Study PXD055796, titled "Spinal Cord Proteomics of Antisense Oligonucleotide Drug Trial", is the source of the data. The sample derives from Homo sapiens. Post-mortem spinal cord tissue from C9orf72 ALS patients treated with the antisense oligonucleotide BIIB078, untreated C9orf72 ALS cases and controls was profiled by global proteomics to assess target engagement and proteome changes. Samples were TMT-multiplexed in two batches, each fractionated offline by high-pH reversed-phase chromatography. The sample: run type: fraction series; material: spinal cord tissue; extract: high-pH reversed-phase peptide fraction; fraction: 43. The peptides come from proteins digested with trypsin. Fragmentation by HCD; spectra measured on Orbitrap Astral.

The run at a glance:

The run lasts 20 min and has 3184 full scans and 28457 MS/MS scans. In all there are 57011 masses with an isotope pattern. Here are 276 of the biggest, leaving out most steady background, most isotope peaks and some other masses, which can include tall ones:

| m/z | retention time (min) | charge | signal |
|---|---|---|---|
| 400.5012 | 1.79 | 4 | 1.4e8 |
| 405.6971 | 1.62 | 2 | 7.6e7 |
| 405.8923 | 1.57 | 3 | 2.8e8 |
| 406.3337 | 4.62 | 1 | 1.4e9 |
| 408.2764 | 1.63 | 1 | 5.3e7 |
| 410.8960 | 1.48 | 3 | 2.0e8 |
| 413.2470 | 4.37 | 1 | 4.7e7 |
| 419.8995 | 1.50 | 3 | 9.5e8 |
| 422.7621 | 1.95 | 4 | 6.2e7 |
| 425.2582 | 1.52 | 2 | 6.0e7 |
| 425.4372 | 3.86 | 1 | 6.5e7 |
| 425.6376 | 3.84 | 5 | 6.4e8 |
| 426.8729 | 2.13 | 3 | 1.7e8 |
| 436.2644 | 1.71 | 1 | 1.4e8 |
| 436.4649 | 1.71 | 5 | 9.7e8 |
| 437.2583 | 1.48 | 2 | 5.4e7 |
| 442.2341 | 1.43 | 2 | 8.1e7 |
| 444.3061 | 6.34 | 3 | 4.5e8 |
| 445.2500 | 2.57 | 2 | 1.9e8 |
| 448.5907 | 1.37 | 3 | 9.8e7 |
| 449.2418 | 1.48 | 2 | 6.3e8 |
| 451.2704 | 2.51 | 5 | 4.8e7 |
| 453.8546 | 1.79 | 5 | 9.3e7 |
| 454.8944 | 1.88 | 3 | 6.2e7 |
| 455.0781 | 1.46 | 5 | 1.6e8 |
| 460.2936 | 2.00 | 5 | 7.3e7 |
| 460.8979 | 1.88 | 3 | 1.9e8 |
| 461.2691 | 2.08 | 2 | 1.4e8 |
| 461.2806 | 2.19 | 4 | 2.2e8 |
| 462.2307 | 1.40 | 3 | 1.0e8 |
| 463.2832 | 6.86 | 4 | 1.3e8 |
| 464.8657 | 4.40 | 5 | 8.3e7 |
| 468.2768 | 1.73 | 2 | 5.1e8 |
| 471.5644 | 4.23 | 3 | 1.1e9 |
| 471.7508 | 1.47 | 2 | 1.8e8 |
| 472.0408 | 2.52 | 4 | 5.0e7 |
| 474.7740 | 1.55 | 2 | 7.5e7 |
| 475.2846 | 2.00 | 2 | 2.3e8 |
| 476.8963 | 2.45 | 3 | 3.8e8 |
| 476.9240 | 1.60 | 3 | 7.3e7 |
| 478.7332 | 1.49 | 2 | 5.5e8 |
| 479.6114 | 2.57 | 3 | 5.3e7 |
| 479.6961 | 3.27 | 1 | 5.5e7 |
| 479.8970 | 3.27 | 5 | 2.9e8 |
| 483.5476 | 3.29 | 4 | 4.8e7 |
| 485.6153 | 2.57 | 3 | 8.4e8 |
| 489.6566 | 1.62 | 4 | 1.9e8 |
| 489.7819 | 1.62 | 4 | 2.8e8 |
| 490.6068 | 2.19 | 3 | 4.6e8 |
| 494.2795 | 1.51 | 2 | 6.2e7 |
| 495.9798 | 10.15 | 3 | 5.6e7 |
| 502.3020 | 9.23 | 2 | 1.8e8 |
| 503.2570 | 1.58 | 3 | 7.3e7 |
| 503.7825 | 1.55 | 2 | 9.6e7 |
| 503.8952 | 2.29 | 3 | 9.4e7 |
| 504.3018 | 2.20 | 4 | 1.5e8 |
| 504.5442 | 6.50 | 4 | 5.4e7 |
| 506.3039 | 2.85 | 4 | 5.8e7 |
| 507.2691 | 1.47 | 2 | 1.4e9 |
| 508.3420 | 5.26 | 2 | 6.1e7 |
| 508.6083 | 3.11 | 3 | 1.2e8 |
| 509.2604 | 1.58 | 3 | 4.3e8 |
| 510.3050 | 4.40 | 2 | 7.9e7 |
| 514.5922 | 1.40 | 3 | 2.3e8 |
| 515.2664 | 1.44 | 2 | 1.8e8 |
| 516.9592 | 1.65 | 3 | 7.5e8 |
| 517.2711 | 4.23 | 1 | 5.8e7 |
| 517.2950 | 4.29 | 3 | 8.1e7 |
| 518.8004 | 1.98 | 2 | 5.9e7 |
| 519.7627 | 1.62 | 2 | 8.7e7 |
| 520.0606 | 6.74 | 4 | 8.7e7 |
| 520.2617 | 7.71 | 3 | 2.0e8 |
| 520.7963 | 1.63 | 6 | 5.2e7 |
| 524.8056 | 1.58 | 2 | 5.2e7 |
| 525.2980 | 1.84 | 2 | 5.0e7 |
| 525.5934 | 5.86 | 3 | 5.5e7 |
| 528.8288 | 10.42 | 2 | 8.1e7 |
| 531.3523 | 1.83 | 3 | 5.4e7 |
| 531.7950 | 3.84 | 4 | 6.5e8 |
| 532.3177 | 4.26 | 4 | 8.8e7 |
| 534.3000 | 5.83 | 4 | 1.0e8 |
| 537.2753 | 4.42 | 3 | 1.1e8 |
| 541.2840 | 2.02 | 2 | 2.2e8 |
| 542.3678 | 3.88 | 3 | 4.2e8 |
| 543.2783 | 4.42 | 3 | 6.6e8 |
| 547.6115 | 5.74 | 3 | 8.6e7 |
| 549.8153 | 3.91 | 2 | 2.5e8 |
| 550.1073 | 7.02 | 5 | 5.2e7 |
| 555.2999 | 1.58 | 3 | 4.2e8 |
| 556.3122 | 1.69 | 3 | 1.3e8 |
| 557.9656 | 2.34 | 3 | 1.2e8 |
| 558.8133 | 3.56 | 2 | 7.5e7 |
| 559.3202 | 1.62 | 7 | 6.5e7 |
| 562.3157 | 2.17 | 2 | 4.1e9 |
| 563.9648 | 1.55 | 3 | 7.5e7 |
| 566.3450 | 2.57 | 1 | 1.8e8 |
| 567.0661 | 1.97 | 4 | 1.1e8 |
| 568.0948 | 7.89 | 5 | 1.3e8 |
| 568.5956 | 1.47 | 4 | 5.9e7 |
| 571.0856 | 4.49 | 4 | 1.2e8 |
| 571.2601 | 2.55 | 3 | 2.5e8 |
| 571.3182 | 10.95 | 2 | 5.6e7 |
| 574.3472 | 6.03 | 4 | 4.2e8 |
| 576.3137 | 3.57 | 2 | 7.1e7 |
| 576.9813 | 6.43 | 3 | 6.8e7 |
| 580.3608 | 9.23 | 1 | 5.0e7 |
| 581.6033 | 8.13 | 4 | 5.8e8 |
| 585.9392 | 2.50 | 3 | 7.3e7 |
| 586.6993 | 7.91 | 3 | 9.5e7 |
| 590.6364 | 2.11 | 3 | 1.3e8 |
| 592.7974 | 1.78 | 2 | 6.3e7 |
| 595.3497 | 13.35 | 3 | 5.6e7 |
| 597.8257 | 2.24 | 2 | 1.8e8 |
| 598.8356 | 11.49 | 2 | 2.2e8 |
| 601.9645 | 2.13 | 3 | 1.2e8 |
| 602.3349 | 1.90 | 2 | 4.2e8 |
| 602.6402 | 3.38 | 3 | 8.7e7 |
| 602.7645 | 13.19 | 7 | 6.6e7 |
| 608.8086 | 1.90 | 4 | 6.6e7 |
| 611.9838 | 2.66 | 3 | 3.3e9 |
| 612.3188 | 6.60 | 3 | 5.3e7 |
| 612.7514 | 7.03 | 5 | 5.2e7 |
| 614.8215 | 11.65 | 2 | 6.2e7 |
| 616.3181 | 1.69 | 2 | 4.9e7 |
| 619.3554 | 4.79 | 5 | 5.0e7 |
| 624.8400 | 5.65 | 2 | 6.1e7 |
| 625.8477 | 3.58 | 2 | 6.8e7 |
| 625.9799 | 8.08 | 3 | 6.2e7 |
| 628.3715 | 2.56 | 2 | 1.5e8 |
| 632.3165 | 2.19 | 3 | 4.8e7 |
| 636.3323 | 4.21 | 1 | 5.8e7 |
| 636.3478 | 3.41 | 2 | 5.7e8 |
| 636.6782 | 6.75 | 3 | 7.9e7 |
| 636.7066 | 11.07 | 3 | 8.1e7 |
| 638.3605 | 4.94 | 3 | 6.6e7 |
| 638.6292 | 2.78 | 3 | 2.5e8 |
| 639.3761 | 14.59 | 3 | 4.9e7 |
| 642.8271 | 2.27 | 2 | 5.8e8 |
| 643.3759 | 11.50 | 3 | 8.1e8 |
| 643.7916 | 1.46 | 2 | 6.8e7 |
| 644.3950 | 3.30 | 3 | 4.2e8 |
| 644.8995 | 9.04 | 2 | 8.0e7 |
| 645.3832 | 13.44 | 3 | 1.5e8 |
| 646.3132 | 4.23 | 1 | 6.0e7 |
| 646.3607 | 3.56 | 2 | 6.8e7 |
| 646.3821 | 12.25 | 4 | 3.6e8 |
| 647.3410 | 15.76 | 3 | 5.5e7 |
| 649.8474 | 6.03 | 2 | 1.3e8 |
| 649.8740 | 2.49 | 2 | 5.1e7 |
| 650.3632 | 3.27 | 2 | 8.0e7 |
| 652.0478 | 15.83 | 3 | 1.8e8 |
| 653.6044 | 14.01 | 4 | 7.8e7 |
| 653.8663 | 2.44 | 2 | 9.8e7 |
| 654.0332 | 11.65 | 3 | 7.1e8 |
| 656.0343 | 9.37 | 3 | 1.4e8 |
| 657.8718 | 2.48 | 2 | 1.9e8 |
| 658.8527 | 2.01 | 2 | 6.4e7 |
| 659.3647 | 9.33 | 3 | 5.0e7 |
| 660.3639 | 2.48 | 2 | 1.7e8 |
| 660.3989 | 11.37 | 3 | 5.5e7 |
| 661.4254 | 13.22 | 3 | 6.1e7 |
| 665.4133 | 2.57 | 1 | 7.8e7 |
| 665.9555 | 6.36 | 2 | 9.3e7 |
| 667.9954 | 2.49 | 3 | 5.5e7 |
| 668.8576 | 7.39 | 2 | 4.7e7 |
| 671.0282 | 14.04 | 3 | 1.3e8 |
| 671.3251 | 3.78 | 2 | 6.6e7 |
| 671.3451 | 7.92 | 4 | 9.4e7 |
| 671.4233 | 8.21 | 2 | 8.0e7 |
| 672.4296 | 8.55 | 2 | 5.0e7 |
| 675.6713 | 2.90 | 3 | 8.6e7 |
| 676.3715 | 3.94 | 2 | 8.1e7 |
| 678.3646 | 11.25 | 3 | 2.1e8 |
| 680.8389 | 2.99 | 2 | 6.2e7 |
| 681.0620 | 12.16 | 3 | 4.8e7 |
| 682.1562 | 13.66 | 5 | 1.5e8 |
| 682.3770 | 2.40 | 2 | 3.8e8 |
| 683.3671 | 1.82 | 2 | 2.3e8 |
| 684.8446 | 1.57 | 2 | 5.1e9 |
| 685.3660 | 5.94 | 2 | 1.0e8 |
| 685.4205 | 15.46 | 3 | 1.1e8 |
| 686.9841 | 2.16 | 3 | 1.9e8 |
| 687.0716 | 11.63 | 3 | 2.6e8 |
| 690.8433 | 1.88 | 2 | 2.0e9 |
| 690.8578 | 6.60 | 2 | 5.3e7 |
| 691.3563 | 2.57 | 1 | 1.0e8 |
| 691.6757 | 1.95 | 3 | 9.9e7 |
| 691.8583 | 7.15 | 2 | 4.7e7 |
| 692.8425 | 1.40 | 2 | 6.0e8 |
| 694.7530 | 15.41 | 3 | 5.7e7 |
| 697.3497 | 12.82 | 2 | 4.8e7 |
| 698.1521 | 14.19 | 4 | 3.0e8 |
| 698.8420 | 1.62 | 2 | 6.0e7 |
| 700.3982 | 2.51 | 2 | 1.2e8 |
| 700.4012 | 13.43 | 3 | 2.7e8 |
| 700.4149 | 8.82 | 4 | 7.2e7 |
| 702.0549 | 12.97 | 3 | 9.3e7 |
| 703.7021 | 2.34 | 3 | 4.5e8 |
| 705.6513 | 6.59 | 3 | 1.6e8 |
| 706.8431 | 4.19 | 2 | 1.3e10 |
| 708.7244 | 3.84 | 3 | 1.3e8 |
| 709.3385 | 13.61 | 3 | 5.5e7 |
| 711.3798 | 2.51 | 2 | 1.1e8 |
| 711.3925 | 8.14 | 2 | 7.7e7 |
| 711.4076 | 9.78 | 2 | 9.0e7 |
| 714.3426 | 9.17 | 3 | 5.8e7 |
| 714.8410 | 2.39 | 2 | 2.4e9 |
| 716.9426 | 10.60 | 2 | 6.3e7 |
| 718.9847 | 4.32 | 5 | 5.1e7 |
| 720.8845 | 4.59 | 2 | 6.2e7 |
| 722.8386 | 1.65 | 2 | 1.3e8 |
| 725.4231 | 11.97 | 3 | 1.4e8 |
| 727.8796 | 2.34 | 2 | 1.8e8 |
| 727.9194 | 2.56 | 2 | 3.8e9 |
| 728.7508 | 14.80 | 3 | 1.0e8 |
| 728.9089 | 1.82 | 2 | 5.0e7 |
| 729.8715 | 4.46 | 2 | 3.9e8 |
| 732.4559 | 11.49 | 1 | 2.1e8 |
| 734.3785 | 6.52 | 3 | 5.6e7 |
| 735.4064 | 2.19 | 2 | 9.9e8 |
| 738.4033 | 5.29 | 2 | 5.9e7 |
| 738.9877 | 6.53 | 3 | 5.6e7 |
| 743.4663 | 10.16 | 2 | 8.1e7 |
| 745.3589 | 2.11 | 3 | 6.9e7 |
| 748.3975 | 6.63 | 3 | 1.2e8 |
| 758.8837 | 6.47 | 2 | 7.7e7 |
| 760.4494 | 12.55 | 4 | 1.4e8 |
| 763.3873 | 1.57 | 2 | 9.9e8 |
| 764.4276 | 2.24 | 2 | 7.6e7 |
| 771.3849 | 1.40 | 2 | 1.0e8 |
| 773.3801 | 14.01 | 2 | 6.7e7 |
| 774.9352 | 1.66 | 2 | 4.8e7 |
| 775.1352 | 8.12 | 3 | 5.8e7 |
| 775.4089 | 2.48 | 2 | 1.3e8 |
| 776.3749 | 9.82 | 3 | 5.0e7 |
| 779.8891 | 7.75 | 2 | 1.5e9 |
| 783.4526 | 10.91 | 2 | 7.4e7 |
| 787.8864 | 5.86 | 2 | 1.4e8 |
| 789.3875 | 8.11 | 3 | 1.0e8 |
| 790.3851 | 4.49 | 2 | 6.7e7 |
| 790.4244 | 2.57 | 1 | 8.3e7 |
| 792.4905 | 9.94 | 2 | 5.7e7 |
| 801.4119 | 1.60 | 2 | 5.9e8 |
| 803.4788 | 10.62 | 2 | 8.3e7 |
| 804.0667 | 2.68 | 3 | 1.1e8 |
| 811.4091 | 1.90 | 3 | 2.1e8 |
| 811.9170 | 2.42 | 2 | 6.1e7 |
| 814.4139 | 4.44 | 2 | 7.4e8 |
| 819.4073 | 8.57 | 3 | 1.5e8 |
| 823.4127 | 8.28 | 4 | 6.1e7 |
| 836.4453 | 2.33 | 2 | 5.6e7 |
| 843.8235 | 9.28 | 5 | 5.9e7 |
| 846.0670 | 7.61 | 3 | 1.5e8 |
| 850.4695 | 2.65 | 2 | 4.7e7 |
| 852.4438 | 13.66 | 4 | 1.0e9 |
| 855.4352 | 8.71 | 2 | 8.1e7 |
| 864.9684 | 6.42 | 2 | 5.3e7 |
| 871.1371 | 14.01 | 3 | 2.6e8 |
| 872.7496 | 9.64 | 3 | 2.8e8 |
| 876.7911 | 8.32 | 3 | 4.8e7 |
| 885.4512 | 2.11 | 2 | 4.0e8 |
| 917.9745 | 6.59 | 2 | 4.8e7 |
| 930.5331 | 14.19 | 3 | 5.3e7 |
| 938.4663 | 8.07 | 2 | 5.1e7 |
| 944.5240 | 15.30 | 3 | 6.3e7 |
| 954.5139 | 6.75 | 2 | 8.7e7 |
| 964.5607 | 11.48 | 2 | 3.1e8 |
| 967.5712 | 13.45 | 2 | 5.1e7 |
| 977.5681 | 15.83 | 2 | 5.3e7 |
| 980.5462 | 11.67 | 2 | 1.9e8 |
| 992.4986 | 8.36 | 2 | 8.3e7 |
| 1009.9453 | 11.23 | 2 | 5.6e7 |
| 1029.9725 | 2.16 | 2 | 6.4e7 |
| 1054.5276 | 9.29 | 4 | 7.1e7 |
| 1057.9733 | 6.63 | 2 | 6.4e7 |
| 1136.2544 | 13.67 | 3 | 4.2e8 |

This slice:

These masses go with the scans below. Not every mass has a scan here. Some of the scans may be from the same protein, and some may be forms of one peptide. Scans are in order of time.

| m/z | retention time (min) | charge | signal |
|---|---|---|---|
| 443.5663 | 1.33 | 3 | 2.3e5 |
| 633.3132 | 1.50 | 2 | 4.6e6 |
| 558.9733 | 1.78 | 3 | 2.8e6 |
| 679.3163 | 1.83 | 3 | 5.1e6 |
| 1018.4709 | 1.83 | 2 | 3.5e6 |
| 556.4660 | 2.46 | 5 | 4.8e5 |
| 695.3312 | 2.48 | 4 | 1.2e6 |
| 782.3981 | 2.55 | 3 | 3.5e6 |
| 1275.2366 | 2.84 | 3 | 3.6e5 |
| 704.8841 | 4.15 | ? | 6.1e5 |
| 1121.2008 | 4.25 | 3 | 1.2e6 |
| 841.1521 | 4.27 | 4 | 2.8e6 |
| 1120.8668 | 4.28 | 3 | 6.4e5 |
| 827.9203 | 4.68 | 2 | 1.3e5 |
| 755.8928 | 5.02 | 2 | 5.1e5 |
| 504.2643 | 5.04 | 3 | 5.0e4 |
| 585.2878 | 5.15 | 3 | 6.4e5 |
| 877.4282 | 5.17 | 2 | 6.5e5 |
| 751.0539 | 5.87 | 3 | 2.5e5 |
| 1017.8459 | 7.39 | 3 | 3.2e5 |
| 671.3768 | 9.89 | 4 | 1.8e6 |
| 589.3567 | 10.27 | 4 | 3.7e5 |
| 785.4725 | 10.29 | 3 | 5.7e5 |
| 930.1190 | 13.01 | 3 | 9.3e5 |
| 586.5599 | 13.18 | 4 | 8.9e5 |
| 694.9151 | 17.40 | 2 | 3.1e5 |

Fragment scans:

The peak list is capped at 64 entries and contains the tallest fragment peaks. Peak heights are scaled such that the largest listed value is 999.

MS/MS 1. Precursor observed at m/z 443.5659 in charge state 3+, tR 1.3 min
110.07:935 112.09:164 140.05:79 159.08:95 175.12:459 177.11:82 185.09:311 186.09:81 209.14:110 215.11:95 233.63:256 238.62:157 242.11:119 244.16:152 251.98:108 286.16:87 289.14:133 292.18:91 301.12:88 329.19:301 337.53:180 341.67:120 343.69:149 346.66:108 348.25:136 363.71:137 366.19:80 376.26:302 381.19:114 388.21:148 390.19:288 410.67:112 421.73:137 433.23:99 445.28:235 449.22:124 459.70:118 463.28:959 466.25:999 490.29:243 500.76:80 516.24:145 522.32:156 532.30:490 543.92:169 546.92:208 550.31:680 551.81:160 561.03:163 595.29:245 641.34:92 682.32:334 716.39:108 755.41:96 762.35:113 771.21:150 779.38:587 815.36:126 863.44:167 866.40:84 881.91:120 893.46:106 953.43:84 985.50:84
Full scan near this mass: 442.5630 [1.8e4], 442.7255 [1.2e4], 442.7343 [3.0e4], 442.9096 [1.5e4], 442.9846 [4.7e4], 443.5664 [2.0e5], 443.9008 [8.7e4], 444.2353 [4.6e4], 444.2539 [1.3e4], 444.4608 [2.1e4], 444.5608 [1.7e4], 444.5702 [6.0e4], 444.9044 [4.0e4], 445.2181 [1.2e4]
Shortlist:
* [+304.2071]-ASSPSEHGPR	99%
Protein: Three-prime repair exonuclease 1 (TREX1, Q9NSU2)
Interpreted peaks: 175.12: y1, 329.19: y3, 466.25: y4, 233.63: y4^2, 595.29: y5, 682.32: y6, 779.38: y7, 390.19: y7^2, 866.40: y8, 953.43: y9, 463.28: b2, 550.31: b3, 863.44: b6, 500.76: b7^2, 449.22: y4-17, 289.14: y5-18^2, 762.35: y7-17, 381.19: y7-18^2, 445.28: b2-18, 532.30: b3-18, 716.39: b5-18, 348.25: a1, 522.32: a3, 185.09: int. SP, 110.07: H immonium, 112.09: R-17 immonium

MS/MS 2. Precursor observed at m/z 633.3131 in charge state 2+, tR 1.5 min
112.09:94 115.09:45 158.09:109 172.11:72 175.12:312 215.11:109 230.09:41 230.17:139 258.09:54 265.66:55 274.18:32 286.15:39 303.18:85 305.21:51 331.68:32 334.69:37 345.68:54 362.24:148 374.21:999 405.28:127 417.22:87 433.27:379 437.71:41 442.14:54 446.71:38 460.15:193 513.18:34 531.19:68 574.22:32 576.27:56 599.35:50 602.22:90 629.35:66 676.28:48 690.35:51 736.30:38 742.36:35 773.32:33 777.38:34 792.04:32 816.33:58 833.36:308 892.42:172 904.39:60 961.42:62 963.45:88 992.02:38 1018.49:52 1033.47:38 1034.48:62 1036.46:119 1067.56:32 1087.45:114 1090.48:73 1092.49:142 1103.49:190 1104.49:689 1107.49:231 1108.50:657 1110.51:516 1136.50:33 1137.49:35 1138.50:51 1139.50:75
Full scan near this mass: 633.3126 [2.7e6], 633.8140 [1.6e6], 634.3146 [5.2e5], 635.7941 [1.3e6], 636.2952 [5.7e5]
Shortlist:
* [+304.2071]-GAPC[+57.0215]SDAAGR	99%
Protein: Di-N-acetylchitobiase (CTBS, Q01459)
Interpreted peaks: 175.12: y1, 303.18: y3, 374.21: y4, 576.27: y6, 736.30: y7, 833.36: y8, 904.39: y9, 362.24: b1, 433.27: b2, 690.35: b4, 777.38: b5, 892.42: b6, 963.45: b7, 1034.48: b8, 158.09: y1-17, 215.11: y2-17, 286.15: y3-17, 816.33: y8-17, 405.28: a2, 230.09: int. PC[+57.0215]-28, 258.09: int. PC[+57.0215], 460.15: int. PC[+57.0215]SD, 531.19: int. PC[+57.0215]SDA, 602.22: int. PC[+57.0215]SDAA, 112.09: R-17 immonium, 305.21: tag ion

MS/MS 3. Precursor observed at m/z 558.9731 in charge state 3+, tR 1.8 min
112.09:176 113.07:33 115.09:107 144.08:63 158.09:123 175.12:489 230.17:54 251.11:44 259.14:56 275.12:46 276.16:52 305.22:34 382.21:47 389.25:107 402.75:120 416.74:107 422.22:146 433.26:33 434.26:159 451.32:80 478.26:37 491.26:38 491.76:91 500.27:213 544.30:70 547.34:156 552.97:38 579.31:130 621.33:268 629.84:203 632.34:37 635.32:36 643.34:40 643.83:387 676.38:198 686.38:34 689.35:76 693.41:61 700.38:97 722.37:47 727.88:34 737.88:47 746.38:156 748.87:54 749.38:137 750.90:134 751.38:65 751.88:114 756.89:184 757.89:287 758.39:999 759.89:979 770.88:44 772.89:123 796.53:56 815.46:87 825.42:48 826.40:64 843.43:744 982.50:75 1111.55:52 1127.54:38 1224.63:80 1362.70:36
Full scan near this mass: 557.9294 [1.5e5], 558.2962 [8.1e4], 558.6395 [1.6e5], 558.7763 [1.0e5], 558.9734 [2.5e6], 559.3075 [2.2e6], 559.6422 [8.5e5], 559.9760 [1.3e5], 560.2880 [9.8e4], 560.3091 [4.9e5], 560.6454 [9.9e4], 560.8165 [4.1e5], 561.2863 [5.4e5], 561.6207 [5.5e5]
Shortlist:
* [+304.2071]-ELERPGGNEITR	99%
Protein: Fibrinogen alpha chain (FGA, P02671)
Interpreted peaks: 175.12: y1, 276.16: y2, 389.25: y3, 689.35: y6, 746.38: y7, 843.43: y8, 422.22: y8^2, 500.27: y9^2, 621.33: y11^2, 434.26: b1, 547.34: b2, 676.38: b3, 416.74: b4^2, 579.31: b8^2, 643.83: b9^2, 700.38: b10^2, 750.90: b11^2, 158.09: y1-17, 259.14: y2-17, 825.42: y8-18, 826.40: y8-17, 982.50: y9-17, 491.26: y9-18^2, 491.76: y9-17^2, 1111.55: y10-17, 1224.63: y11-17, 815.46: b4-17, 635.32: b9-17^2, 552.97: precursor-18^3, 112.09: R-17 immonium, 305.22: tag ion

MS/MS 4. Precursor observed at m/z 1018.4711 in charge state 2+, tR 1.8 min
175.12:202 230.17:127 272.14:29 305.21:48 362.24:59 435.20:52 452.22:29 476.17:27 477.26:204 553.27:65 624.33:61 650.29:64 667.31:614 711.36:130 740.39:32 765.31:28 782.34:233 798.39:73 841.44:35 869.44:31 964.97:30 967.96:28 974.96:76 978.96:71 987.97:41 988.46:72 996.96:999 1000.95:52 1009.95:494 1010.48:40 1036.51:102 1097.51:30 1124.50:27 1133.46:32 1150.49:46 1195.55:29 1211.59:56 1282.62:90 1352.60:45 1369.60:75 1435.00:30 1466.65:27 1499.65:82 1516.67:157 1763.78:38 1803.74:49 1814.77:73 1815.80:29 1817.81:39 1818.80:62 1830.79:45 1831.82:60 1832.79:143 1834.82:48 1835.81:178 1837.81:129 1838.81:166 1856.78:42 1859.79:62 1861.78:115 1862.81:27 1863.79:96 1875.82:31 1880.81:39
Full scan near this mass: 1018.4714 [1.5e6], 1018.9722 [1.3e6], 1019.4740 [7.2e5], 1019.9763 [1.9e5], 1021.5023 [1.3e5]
Shortlist:
* [+304.2071]-GDFSSANNR[+0.9840]DNTYNR	40%
* [+304.2071]-GDFSSANN[+0.9840]RDNTYNR	35%
* [+304.2071]-GDFSSAN[+0.9840]NRDNTYNR	10%
The peaks do not settle the modification site.
Protein: Fibrinogen alpha chain (FGA, P02671)
Interpreted peaks (first sequence): 175.12: y1, 452.22: y3, 553.27: y4, 667.31: y5, 782.34: y6, 362.24: b1, 477.26: b2, 624.33: b3, 711.36: b4, 798.39: b5, 869.44: b6, 1097.51: b8, 272.14: y2-17, 435.20: y3-17, 650.29: y5-17, 765.31: y6-17, 1150.49: y9-17, 1352.60: b10-17, 1466.65: b11-17, 841.44: a6, 1009.95: precursor-17^2, 305.21: tag ion

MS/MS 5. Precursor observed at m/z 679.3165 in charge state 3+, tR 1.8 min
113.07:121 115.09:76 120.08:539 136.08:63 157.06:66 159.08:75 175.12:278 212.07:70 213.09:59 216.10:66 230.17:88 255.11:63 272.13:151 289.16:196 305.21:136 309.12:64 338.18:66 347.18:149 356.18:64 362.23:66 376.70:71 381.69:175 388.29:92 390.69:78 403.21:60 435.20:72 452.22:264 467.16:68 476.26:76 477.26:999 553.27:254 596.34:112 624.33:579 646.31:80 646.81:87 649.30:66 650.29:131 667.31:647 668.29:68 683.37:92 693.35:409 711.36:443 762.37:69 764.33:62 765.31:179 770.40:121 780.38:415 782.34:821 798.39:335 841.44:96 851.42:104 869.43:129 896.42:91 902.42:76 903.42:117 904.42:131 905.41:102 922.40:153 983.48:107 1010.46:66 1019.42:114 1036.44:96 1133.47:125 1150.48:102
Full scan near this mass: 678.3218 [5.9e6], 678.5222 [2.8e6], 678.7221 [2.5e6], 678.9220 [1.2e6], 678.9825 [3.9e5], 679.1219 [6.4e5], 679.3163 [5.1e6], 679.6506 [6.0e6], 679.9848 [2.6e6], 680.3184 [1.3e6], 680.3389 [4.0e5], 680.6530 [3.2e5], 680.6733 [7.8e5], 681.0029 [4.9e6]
Shortlist:
* [+304.2071]-GDFSSANNR[+0.9840]DNTYNR	90%
Protein: Fibrinogen alpha chain (FGA, P02671)
Interpreted peaks: 175.12: y1, 289.16: y2, 452.22: y3, 553.27: y4, 667.31: y5, 782.34: y6, 362.23: b1, 477.26: b2, 624.33: b3, 711.36: b4, 798.39: b5, 869.43: b6, 983.48: b7, 272.13: y2-17, 435.20: y3-17, 649.30: y5-18, 650.29: y5-17, 764.33: y6-18, 765.31: y6-17, 922.40: y7-17, 1036.44: y8-17, 1150.48: y9-17, 693.35: b4-18, 780.38: b5-18, 851.42: b6-18, 596.34: a3, 683.37: a4, 770.40: a5, 159.08: int. SA, 216.10: int. NT, 120.08: F immonium, 136.08: Y immonium, 305.21: tag ion

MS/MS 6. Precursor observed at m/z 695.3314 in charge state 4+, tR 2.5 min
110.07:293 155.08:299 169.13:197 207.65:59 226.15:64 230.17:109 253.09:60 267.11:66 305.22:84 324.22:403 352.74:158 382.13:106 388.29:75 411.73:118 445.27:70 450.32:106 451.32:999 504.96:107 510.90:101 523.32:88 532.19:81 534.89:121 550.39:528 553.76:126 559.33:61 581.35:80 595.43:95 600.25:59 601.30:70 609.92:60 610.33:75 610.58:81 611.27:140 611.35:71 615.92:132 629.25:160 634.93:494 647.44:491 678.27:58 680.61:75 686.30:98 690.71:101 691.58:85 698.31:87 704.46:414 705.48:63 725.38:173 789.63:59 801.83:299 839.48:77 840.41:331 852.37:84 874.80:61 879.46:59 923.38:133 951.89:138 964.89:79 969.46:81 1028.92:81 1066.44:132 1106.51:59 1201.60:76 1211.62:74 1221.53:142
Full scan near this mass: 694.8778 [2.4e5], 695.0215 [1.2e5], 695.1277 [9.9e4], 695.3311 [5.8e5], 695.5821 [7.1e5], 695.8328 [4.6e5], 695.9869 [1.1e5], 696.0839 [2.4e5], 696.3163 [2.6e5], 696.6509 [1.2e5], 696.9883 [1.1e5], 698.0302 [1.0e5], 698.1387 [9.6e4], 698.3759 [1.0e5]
Shortlist:
* [+304.2071]-FASDDEHDEHDENGATGPVK[+304.2071]	99%
Protein: Lupus La protein (SSB, P05455)
Interpreted peaks: 451.32: y1, 550.39: y2, 647.44: y3, 324.22: y3^2, 704.46: y4, 352.74: y4^2, 523.32: b2, 725.38: b4, 840.41: b5, 969.46: b6, 1106.51: b7, 553.76: b7^2, 1221.53: b8, 611.27: b8^2, 801.83: b11^2, 534.89: b11^3, 923.38: b13^2, 615.92: b13^3, 951.89: b14^2, 634.93: b14^3, 1066.44: b17^2, 1028.92: b16-18^2, 155.08: int. GP, 253.09: int. HD, 267.11: int. EH, 382.13: int. DEH, 110.07: H immonium, 305.22: tag ion

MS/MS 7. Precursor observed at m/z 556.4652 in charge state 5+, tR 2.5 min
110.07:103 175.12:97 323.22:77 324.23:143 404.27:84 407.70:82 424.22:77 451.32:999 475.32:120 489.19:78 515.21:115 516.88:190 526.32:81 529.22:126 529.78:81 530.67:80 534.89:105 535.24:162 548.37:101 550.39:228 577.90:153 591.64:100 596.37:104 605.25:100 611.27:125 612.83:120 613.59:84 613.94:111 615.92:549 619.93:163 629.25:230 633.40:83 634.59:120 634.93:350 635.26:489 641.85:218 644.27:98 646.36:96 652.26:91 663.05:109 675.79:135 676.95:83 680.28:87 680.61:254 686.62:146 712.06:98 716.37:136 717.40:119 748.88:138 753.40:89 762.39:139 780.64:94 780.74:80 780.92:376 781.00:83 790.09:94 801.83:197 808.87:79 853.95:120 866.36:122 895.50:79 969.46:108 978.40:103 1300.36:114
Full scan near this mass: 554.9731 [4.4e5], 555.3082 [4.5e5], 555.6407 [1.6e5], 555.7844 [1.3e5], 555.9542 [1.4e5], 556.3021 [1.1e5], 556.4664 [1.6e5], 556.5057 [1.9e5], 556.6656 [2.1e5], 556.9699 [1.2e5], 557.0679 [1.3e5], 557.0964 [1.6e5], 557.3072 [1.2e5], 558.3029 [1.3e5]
The same neutral mass as scan 6, in a different charge state and at about the same time. Shared peaks include scan 6's b8^2, b11^2, b11^3, b13^3, b14^3, y1, y2 and y3^2.
Shortlist:
* [+304.2071]-FASDDEHDEHDENGATGPVK[+304.2071]	99%
Protein: Lupus La protein (SSB, P05455)
Interpreted peaks: 451.32: y1, 550.39: y2, 324.23: y3^2, 969.46: b6, 611.27: b8^2, 675.79: b9^2, 801.83: b11^2, 534.89: b11^3, 866.36: b12^2, 577.90: b12^3, 615.92: b13^3, 634.93: b14^3, 978.40: b15-18^2, 110.07: H immonium, 635.26: b14^3 iso1

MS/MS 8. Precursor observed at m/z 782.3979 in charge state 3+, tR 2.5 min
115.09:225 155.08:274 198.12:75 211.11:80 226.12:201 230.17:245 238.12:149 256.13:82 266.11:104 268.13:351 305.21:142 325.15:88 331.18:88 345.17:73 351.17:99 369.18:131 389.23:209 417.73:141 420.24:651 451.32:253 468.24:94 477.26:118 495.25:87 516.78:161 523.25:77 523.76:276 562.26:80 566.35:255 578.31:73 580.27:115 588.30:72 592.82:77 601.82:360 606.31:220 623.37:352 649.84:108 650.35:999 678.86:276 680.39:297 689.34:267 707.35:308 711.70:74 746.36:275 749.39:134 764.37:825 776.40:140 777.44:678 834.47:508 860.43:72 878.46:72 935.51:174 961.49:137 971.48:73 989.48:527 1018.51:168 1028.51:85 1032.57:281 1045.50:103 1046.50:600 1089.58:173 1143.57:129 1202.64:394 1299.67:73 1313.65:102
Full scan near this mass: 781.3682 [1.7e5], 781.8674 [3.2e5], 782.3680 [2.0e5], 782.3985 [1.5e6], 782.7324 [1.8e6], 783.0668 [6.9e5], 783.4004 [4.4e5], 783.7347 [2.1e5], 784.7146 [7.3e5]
Shortlist: no reliable match

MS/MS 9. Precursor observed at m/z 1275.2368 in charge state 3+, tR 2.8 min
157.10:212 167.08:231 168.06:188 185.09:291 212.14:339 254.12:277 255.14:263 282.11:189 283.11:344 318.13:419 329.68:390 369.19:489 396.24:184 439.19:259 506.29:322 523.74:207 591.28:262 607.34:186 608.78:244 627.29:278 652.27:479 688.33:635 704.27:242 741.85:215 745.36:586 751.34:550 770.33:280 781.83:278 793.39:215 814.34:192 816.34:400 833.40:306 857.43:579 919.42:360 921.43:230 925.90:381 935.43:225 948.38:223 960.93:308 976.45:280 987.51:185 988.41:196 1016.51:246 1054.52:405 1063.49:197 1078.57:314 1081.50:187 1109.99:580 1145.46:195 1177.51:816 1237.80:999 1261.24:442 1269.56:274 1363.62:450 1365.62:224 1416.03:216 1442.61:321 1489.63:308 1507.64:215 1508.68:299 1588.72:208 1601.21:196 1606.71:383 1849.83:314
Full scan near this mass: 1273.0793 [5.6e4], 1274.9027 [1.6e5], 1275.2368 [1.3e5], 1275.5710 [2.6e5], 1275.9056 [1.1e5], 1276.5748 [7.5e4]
Shortlist:
* [+304.2071]-GGSTSYGTGSETESPRN[+0.9840]PSSAGSWNSGSSGPGSTGNR isolated at M+1	80%
* [+304.2071]-GGSTSYGTGSETESPRNPSSAGSWNSGSSGPGSTGNR isolated at M+2	5%
Either deamidation, or the instrument picked a heavier isotope.
Protein: Fibrinogen alpha chain (FGA, P02671)
Interpreted peaks (first sequence): 591.28: y6, 688.33: y7, 745.36: y8, 919.42: y10, 976.45: y11, 1063.49: y12, 1177.51: y13, 1363.62: y14, 1507.64: y16, 1849.83: y20, 506.29: b3, 607.34: b4, 857.43: b6, 523.74: y12-17^2, 1489.63: y16-18, 1054.52: b9-18, 921.43: b16-17^2, 369.19: int. PRN[+0.9840]

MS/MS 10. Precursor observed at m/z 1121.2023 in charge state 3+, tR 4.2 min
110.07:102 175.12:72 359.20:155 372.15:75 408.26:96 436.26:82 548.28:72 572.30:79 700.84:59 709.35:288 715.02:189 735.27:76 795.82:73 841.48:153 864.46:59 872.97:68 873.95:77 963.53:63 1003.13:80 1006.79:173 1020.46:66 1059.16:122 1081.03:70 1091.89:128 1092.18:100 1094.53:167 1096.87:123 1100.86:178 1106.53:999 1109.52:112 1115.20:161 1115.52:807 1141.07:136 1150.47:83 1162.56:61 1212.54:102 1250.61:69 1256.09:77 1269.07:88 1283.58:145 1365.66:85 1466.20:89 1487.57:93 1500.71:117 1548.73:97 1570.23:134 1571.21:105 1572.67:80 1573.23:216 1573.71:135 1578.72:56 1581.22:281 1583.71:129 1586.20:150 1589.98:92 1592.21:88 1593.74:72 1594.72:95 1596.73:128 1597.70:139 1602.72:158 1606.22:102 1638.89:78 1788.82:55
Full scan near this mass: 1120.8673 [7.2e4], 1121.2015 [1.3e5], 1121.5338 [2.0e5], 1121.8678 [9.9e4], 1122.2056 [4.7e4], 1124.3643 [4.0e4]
Shortlist:
* [+304.2071]-MELERPGGNEITRGGSTSYGTGSETESPR isolated at M+2	65%
* [+304.2071]-MELERPGGN[+0.9840]EITRGGSTSYGTGSETESPR isolated at M+1	25%
Either deamidation, or the instrument picked a heavier isotope.
Protein: Fibrinogen alpha chain (FGA, P02671)
Interpreted peaks (first sequence): 175.12: y1, 359.20: y3, 1020.46: y10, 1572.67: y16, 436.26: b1, 709.35: b10^2, 700.84: b10-17^2, 408.26: a1

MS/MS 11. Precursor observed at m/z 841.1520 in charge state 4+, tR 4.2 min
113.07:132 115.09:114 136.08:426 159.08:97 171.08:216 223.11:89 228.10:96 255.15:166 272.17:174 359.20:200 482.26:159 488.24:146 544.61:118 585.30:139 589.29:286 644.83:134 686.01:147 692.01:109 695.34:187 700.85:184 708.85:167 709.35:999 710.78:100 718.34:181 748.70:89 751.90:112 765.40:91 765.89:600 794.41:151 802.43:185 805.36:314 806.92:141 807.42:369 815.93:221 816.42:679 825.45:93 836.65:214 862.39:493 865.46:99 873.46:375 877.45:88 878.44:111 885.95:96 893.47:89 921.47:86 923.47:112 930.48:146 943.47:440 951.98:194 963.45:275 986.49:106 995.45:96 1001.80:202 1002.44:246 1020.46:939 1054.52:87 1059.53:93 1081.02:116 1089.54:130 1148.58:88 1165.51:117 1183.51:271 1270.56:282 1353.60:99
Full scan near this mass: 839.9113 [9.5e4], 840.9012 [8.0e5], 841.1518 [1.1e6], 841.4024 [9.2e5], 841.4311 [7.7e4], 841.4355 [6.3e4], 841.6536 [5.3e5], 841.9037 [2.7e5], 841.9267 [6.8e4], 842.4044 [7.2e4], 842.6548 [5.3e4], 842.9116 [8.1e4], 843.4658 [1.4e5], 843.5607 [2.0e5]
Shortlist:
* [+304.2071]-MELERPGGN[+0.9840]EITRGGSTSYGTGSETESPR isolated at M+1	85%
Protein: Fibrinogen alpha chain (FGA, P02671)
Interpreted peaks: 272.17: y2, 359.20: y3, 488.24: y4, 589.29: y5, 718.34: y6, 805.36: y7, 862.39: y8, 963.45: y9, 1020.46: y10, 1183.51: y11, 1270.56: y12, 807.42: b4, 482.26: b5^2, 923.47: b14^2, 951.98: b15^2, 1089.54: b18^2, 255.15: y2-17, 1002.44: y10-18, 1165.51: y11-18, 1353.60: y13-18, 885.95: b13-18^2, 943.47: b15-17^2, 986.49: b16-18^2, 1081.02: b18-17^2, 836.65: precursor-17^4, 159.08: int. GT, 136.08: Y immonium

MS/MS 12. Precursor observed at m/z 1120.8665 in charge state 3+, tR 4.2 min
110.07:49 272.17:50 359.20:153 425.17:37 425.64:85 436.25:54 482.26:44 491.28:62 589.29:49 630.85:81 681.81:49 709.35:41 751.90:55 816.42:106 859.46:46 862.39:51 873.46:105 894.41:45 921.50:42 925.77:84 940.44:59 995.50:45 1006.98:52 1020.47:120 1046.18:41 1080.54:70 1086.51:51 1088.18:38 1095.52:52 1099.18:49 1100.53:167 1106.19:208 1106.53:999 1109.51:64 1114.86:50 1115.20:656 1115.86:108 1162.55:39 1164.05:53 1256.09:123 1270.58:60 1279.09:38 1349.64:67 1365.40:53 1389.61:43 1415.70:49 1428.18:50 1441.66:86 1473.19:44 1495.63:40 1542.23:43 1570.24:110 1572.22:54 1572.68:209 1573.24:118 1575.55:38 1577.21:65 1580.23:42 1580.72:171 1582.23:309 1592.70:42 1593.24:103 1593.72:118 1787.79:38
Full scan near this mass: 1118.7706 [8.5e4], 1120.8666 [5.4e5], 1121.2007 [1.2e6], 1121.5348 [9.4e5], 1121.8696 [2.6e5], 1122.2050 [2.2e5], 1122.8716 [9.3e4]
Shortlist:
* [+304.2071]-MELERPGGNEITR[+0.9840]GGSTSYGTGSETESPR	40%
Protein: Fibrinogen alpha chain (FGA, P02671), if the peptide is right
Interpreted peaks: 272.17: y2, 359.20: y3, 589.29: y5, 862.39: y8, 1020.47: y10, 1270.58: y12, 1572.68: y16, 436.25: b1, 482.26: b5^2, 709.35: b10^2, 816.42: b12^2, 995.50: b16^2, 1593.72: b28^2, 1080.54: b18-18^2, 1162.55: b19-17^2, 1428.18: b25-18^2, 1114.86: precursor-18^3, 1115.20: precursor-17^3

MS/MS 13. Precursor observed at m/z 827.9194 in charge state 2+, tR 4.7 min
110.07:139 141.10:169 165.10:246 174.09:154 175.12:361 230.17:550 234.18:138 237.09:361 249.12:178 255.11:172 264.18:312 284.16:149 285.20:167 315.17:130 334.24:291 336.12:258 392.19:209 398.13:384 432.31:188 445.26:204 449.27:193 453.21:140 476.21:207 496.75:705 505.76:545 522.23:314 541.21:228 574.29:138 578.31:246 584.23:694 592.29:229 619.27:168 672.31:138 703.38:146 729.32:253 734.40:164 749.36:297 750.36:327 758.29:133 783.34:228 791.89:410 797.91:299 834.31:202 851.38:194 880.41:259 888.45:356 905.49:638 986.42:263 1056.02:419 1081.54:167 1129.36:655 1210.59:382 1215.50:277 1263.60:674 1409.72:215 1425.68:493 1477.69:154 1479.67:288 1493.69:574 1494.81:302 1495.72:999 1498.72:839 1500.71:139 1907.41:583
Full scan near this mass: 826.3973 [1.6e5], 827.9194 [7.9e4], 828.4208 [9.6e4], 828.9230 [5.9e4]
Shortlist:
* [+304.2071]-SGEGDFLAEGGGVR	99%
Protein: Fibrinogen alpha chain (FGA, P02671)
Interpreted peaks: 175.12: y1, 445.26: y5, 574.29: y6, 905.49: y9, 1263.60: y13, 449.27: b2, 578.31: b3, 750.36: b5, 1081.54: b8, 1210.59: b9, 888.45: y9-17

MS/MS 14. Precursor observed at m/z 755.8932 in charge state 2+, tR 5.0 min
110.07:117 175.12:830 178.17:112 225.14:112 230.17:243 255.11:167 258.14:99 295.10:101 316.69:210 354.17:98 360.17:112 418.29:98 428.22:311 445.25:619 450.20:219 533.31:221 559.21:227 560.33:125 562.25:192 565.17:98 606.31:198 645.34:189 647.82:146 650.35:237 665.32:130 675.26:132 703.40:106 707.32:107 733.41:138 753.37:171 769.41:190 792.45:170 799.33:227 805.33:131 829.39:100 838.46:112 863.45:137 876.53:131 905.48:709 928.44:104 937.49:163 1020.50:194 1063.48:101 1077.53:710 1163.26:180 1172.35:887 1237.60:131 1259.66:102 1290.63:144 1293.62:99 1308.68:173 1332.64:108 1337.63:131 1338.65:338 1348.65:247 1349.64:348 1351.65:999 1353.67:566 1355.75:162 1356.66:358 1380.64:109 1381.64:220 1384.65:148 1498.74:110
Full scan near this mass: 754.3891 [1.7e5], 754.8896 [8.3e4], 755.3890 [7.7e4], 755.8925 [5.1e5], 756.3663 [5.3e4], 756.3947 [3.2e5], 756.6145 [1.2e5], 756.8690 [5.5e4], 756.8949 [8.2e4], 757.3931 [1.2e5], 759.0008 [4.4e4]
Against scan 13, the neutral mass is about 144.05 Da lighter. Shared peaks include that scan's y1, y5 and y9. Shifted by that mass: that scan's b5 to 606.31 (b3 here), b8 to 937.49 (b6 here).
Shortlist:
* [+304.2071]-EGDFLAEGGGVR	99%
Protein: Fibrinogen alpha chain (FGA, P02671)
Interpreted peaks: 175.12: y1, 445.25: y5, 645.34: y7, 905.48: y9, 1020.50: y10, 1077.53: y11, 606.31: b3, 753.37: b4, 937.49: b6, 1237.60: b10, 428.22: y5-17

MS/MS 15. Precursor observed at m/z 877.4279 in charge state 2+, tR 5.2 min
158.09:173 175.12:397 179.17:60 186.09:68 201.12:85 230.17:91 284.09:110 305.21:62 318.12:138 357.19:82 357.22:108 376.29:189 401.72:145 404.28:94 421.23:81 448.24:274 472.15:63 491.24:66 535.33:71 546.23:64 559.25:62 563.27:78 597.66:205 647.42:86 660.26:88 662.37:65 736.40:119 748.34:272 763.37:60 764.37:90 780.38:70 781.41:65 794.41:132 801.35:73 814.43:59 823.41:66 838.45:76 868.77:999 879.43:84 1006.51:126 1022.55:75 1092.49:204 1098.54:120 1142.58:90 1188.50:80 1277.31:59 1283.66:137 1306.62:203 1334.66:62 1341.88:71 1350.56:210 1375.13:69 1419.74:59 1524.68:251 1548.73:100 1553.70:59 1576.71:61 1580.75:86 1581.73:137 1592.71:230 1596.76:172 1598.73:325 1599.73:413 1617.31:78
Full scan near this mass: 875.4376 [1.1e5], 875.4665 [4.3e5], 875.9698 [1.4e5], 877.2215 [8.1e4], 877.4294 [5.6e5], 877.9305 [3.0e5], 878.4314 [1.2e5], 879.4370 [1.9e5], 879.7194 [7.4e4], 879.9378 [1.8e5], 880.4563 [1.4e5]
Shortlist:
* [+304.2071]-VEEC[+57.0215]ALGQDLC[+57.0215]R	99%
Protein: Urokinase plasminogen activator surface receptor (PLAUR, Q03405)
Interpreted peaks: 175.12: y1, 448.24: y3, 748.34: y6, 1092.49: y9, 1350.56: y11, 404.28: b1, 662.37: b3, 1006.51: b6, 1306.62: b9, 158.09: y1-17, 318.12: y2-17, 546.23: y4-17, 376.29: a1, 305.21: tag ion

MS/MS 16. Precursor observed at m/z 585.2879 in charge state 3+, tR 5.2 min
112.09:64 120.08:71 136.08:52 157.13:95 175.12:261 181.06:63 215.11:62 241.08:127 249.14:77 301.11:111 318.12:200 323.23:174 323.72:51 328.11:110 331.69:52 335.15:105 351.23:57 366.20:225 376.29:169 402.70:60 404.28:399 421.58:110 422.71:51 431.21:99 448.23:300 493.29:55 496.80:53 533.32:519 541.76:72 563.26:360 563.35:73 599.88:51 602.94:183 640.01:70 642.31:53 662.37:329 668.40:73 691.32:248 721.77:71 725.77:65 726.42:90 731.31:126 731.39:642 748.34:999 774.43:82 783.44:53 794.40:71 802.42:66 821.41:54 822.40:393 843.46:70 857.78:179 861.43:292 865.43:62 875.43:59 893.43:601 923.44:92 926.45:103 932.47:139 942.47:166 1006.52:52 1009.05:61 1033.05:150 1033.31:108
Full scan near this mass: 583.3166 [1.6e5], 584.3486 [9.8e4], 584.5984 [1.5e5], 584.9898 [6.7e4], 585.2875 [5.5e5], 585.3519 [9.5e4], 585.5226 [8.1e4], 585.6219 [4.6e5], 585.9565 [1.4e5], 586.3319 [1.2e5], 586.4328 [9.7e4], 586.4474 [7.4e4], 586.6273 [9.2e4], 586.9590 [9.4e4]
The same neutral mass as scan 15, at another charge and at about the same time. Shared peaks include that scan's b1, b3, b6, y1, y3 and y6.
Shortlist:
* [+304.2071]-VEEC[+57.0215]ALGQDLC[+57.0215]R	99%
Protein: Urokinase plasminogen activator surface receptor (PLAUR, Q03405)
Interpreted peaks: 175.12: y1, 335.15: y2, 448.23: y3, 563.26: y4, 691.32: y5, 748.34: y6, 861.43: y7, 932.47: y8, 404.28: b1, 533.32: b2, 662.37: b3, 822.40: b4, 893.43: b5, 1006.52: b6, 318.12: y2-17, 431.21: y3-17, 731.31: y6-17, 422.71: y7-17^2, 875.43: b5-18, 376.29: a1, 794.40: a4, 865.43: a5, 301.11: int. GQD, 112.09: R-17 immonium

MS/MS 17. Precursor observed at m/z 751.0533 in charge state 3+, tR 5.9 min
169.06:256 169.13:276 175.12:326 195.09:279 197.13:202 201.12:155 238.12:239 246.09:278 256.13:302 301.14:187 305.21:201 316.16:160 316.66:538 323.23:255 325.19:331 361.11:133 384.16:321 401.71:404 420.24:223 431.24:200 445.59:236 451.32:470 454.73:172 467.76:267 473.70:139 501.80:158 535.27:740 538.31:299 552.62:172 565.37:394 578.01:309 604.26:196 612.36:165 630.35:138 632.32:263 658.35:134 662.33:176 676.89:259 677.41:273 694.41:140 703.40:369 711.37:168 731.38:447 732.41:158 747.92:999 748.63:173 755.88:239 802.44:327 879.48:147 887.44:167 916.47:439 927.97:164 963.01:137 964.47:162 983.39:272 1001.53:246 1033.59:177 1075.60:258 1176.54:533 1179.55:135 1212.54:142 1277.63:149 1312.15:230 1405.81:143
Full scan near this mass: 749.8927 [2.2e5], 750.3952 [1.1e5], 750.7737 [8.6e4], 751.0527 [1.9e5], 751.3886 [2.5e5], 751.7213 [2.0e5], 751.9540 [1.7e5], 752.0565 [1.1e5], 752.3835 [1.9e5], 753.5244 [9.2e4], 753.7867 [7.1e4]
Shortlist:
* [+304.2071]-DDPVANMEPVQGENK[+304.2071]	99%
Protein: Dynein axonemal assembly factor 10 (DNAAF10, Q96MX6)
Interpreted peaks: 451.32: y1, 565.37: y2, 694.41: y3, 879.48: y5, 1075.60: y7, 538.31: y7^2, 420.24: b1, 535.27: b2, 632.32: b3, 731.38: b4, 802.44: b5, 916.47: b6, 1176.54: b8, 431.24: y5-18^2, 325.19: int. PVQ, 305.21: tag ion

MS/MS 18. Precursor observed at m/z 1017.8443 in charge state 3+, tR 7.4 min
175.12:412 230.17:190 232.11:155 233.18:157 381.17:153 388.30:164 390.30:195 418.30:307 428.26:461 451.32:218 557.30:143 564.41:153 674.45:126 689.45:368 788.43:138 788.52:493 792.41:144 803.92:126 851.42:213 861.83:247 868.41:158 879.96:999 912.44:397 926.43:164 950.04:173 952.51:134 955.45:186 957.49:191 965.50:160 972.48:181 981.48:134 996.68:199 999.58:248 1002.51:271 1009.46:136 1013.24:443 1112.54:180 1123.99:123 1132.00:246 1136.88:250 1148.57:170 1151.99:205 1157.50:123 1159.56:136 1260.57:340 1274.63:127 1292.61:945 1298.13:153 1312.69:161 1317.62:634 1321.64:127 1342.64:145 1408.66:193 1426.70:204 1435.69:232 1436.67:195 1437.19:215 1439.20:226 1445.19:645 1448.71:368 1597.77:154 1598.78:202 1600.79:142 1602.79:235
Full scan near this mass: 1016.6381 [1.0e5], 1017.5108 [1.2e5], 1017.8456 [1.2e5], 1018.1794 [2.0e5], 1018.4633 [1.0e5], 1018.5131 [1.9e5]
Shortlist:
* [+304.2071]-LLSAVPEEGDATRDPGPEPEEEPGVR isolated at M+1	90%
Protein: PH and SEC7 domain-containing protein 2 (PSD2, Q9BQI7)
Interpreted peaks: 175.12: y1, 428.26: y4, 557.30: y5, 912.44: y8, 1292.61: y12, 868.41: y16^2, 1132.00: y21^2, 1260.57: y24^2, 418.30: b1, 689.45: b4, 788.52: b5, 879.96: b14^2, 390.30: a1, 381.17: int. PGPE

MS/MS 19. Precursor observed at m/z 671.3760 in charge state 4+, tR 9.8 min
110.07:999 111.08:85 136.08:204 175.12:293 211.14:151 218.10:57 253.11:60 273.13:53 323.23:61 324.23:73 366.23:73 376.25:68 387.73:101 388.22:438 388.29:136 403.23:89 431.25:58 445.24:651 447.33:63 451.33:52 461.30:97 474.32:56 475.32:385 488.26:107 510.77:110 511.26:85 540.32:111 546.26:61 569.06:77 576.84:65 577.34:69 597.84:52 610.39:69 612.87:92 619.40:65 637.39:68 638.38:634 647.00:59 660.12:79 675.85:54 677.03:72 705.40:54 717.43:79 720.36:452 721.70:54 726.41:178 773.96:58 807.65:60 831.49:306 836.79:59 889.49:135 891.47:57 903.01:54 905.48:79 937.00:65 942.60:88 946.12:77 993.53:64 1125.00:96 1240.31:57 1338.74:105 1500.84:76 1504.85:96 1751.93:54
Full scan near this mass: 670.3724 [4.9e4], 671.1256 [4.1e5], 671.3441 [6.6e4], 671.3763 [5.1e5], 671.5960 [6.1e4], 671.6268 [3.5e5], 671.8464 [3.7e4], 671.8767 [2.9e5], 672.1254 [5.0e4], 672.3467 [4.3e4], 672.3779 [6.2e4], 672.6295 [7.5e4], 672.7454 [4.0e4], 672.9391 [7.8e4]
Shortlist:
* [+304.2071]-AVYHNMPLIWK[+304.2071]PGYLDR isolated at M+1	99%
Protein: Small ribosomal subunit protein mS27 (MRPS27, Q92552)
Interpreted peaks: 175.12: y1, 403.23: y3, 720.36: y6, 576.84: y7^2, 1338.74: y8, 726.41: y9^2, 831.49: y11^2, 376.25: b1, 475.32: b2, 638.38: b3, 388.22: b4^2, 889.49: b5, 445.24: b5^2, 510.77: b6^2, 773.96: y10-18^2, 447.33: a2, 610.39: a3, 211.14: int. PL, 324.23: int. PLI, 546.26: int. PGYLD, 942.60: int. PLIWK[+304.2071], 110.07: H immonium, 136.08: Y immonium, 577.34: y7^2 iso1

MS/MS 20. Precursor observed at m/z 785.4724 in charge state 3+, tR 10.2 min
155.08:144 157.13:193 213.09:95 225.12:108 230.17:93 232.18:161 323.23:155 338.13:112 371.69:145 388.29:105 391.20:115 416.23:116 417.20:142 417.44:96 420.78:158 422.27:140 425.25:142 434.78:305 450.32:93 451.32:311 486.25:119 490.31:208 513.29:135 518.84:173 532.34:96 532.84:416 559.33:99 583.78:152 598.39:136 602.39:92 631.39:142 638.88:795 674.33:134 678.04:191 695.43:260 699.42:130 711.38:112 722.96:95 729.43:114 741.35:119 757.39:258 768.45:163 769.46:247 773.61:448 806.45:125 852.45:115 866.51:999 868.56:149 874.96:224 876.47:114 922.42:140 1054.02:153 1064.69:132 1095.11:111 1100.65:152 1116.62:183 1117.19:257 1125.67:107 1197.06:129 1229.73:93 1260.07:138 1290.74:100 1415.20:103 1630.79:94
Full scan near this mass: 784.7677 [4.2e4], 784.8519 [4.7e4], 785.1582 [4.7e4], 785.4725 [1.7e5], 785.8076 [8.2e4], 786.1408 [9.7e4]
Shortlist:
* [+304.2071]-MK[+304.2071]PVPDLVPGNFK[+304.2071]	99%
Protein: Fibrinogen alpha chain (FGA, P02671)
Interpreted peaks: 451.32: y1, 598.39: y2, 769.46: y4, 866.51: y5, 1290.74: y9, 868.56: b2, 434.78: b2^2, 1064.69: b4, 532.84: b4^2, 638.88: b6^2, 695.43: b7^2, 425.25: y5-17^2

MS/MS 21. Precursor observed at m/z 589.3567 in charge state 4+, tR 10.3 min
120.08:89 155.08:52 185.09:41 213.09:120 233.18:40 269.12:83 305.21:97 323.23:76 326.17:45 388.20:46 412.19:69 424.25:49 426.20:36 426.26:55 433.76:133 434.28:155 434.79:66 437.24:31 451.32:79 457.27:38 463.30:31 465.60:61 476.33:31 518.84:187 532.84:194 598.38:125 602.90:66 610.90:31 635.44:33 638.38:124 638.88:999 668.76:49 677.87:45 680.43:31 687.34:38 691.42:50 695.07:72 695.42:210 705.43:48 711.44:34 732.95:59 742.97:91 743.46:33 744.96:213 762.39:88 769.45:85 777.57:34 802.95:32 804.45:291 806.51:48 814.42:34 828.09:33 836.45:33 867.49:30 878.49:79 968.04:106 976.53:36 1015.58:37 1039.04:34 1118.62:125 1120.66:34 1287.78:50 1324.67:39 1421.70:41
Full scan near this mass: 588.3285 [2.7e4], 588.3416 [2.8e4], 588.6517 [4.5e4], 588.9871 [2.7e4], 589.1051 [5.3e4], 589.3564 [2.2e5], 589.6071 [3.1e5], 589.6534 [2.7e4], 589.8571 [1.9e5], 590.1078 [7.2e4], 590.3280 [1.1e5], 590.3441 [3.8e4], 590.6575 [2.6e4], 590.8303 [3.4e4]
The same neutral mass as scan 20, in a different charge state and at about the same time. The peaks in common include scan 20's b2^2, b4^2, b6^2, b7^2, y1, y2 and y4.
Shortlist:
* [+304.2071]-MK[+304.2071]PVPDLVPGNFK[+304.2071]	99%
Protein: Fibrinogen alpha chain (FGA, P02671)
Interpreted peaks: 451.32: y1, 598.38: y2, 769.45: y4, 433.76: y5^2, 434.79: b2^2, 532.84: b4^2, 638.88: b6^2, 695.42: b7^2, 744.96: b8^2, 269.12: int. PGN, 326.17: int. PDL, 120.08: F immonium, 305.21: tag ion

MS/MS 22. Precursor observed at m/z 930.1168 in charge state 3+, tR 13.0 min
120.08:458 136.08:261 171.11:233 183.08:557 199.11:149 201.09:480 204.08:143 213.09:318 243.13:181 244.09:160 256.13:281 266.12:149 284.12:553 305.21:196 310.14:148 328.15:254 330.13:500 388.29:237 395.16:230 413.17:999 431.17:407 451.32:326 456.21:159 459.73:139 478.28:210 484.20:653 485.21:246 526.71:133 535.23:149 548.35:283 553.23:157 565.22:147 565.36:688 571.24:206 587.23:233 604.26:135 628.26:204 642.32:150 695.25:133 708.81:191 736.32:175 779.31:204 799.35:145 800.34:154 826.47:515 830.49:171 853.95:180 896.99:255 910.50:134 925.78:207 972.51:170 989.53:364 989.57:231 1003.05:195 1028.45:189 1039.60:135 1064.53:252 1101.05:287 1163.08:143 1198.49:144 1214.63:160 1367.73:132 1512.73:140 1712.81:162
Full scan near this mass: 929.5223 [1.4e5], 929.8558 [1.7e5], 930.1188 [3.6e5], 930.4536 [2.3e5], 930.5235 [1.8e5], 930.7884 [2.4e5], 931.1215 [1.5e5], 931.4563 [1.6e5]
Shortlist:
* [+42.0106]-SAETASGPTEDQVEILEYNFNK[+304.2071]	90%
Protein: Homeodomain-only protein (HOPX, Q9BPY8)
Interpreted peaks: 451.32: y1, 565.36: y2, 826.47: y4, 989.53: y5, 201.09: b2, 330.13: b3, 431.17: b4, 972.51: y5-17, 1214.63: y7-17, 183.08: b2-18, 413.17: b4-18, 484.20: b5-18, 571.24: b6-18, 628.26: b7-18, 1198.49: b12-18, 171.11: int. PT-28, 199.11: int. PT, 243.13: int. EI, 244.09: int. DQ, 256.13: int. GPT, 310.14: int. PTE-18, 328.15: int. PTE, 120.08: F immonium, 136.08: Y immonium, 305.21: tag ion

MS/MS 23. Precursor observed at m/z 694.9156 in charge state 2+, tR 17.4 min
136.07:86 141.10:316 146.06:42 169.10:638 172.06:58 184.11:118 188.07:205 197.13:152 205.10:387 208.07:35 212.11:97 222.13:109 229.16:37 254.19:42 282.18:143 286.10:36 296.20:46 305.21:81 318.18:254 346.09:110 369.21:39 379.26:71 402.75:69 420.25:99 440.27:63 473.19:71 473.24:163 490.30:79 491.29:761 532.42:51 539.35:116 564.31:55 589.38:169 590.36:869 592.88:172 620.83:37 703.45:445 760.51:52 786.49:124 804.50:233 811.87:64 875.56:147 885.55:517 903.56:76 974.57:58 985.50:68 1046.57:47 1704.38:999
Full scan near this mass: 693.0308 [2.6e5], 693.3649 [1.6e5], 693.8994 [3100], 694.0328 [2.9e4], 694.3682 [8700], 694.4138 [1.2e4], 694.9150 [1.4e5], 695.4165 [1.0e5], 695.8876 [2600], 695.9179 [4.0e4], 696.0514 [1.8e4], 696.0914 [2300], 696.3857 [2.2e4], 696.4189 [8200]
Shortlist:
* [+304.2071]-WVITVPAIW	95%
Protein: Heat shock 70 kDa protein 12A (HSPA12A, O43301) (or a close relative)
Interpreted peaks: 205.10: y1, 318.18: y2, 491.29: b1, 590.36: b2, 703.45: b3, 804.50: b4, 903.56: b5, 786.49: b4-18, 885.55: b5-18, 875.56: a5, 141.10: int. PA-28, 169.10: int. PA, 197.13: int. VP, 282.18: int. PAI, 369.21: int. TVPA, 305.21: tag ion

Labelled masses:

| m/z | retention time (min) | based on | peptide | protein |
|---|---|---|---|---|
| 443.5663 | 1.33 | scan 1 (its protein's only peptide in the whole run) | [+304.2071]-ASSPSEHGPR | TREX1 (rests on one peptide) |
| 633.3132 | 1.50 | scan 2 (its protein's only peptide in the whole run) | [+304.2071]-GAPC[+57.0215]SDAAGR | CTBS (rests on one peptide) |
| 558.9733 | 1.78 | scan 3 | [+304.2071]-ELERPGGNEITR | FGA |
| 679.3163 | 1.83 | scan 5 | [+304.2071]-GDFSSANNR[+0.9840]DNTYNR | FGA |
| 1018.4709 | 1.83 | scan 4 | [+304.2071]-GDFSSANNR[+0.9840]DNTYNR (site uncertain) | FGA |
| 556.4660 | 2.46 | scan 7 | [+304.2071]-FASDDEHDEHDENGATGPVK[+304.2071] | SSB |
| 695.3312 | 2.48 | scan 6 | [+304.2071]-FASDDEHDEHDENGATGPVK[+304.2071] | SSB |
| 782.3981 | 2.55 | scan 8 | not assigned | - |
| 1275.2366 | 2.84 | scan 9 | [+304.2071]-GGSTSYGTGSETESPRN[+0.9840]PSSAGSWNSGSSGPGSTGNR isolated at M+1 (uncertain) | FGA |
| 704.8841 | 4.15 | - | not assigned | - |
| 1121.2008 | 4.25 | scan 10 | [+304.2071]-MELERPGGNEITRGGSTSYGTGSETESPR isolated at M+2 (uncertain) | FGA |
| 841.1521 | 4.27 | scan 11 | [+304.2071]-MELERPGGN[+0.9840]EITRGGSTSYGTGSETESPR isolated at M+1 | FGA |
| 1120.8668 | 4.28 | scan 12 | [+304.2071]-MELERPGGNEITR[+0.9840]GGSTSYGTGSETESPR (only a guess) | FGA, if the peptide is right |
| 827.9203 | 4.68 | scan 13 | [+304.2071]-SGEGDFLAEGGGVR | FGA |
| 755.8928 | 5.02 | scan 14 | [+304.2071]-EGDFLAEGGGVR | FGA |
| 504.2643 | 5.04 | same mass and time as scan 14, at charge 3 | [+304.2071]-EGDFLAEGGGVR | FGA |
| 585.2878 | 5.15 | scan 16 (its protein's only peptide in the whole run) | [+304.2071]-VEEC[+57.0215]ALGQDLC[+57.0215]R | PLAUR (rests on one peptide) |
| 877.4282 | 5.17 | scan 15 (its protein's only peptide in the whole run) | [+304.2071]-VEEC[+57.0215]ALGQDLC[+57.0215]R | PLAUR (rests on one peptide) |
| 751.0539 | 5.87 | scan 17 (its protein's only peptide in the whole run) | [+304.2071]-DDPVANMEPVQGENK[+304.2071] | DNAAF10 (rests on one peptide) |
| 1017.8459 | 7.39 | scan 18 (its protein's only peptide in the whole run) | [+304.2071]-LLSAVPEEGDATRDPGPEPEEEPGVR isolated at M+1 | PSD2 (rests on one peptide) |
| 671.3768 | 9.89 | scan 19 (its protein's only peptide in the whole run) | [+304.2071]-AVYHNMPLIWK[+304.2071]PGYLDR isolated at M+1 | MRPS27 (rests on one peptide) |
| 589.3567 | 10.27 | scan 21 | [+304.2071]-MK[+304.2071]PVPDLVPGNFK[+304.2071] | FGA |
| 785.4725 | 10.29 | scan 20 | [+304.2071]-MK[+304.2071]PVPDLVPGNFK[+304.2071] | FGA |
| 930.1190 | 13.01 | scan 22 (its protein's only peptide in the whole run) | [+42.0106]-SAETASGPTEDQVEILEYNFNK[+304.2071] | HOPX (rests on one peptide) |
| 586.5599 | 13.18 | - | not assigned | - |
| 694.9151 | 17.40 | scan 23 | [+304.2071]-WVITVPAIW | HSPA12A (or a close relative) |

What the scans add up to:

- Scans 3, 4, 5, 9, 10, 11, 13, 14, 20 and 21: 7 peptides of Fibrinogen alpha chain (FGA, P02671). These scans cover residues 22-35, 115-129, 226-238 and 259-308 of its 866 residues. Scan 12 may belong here too.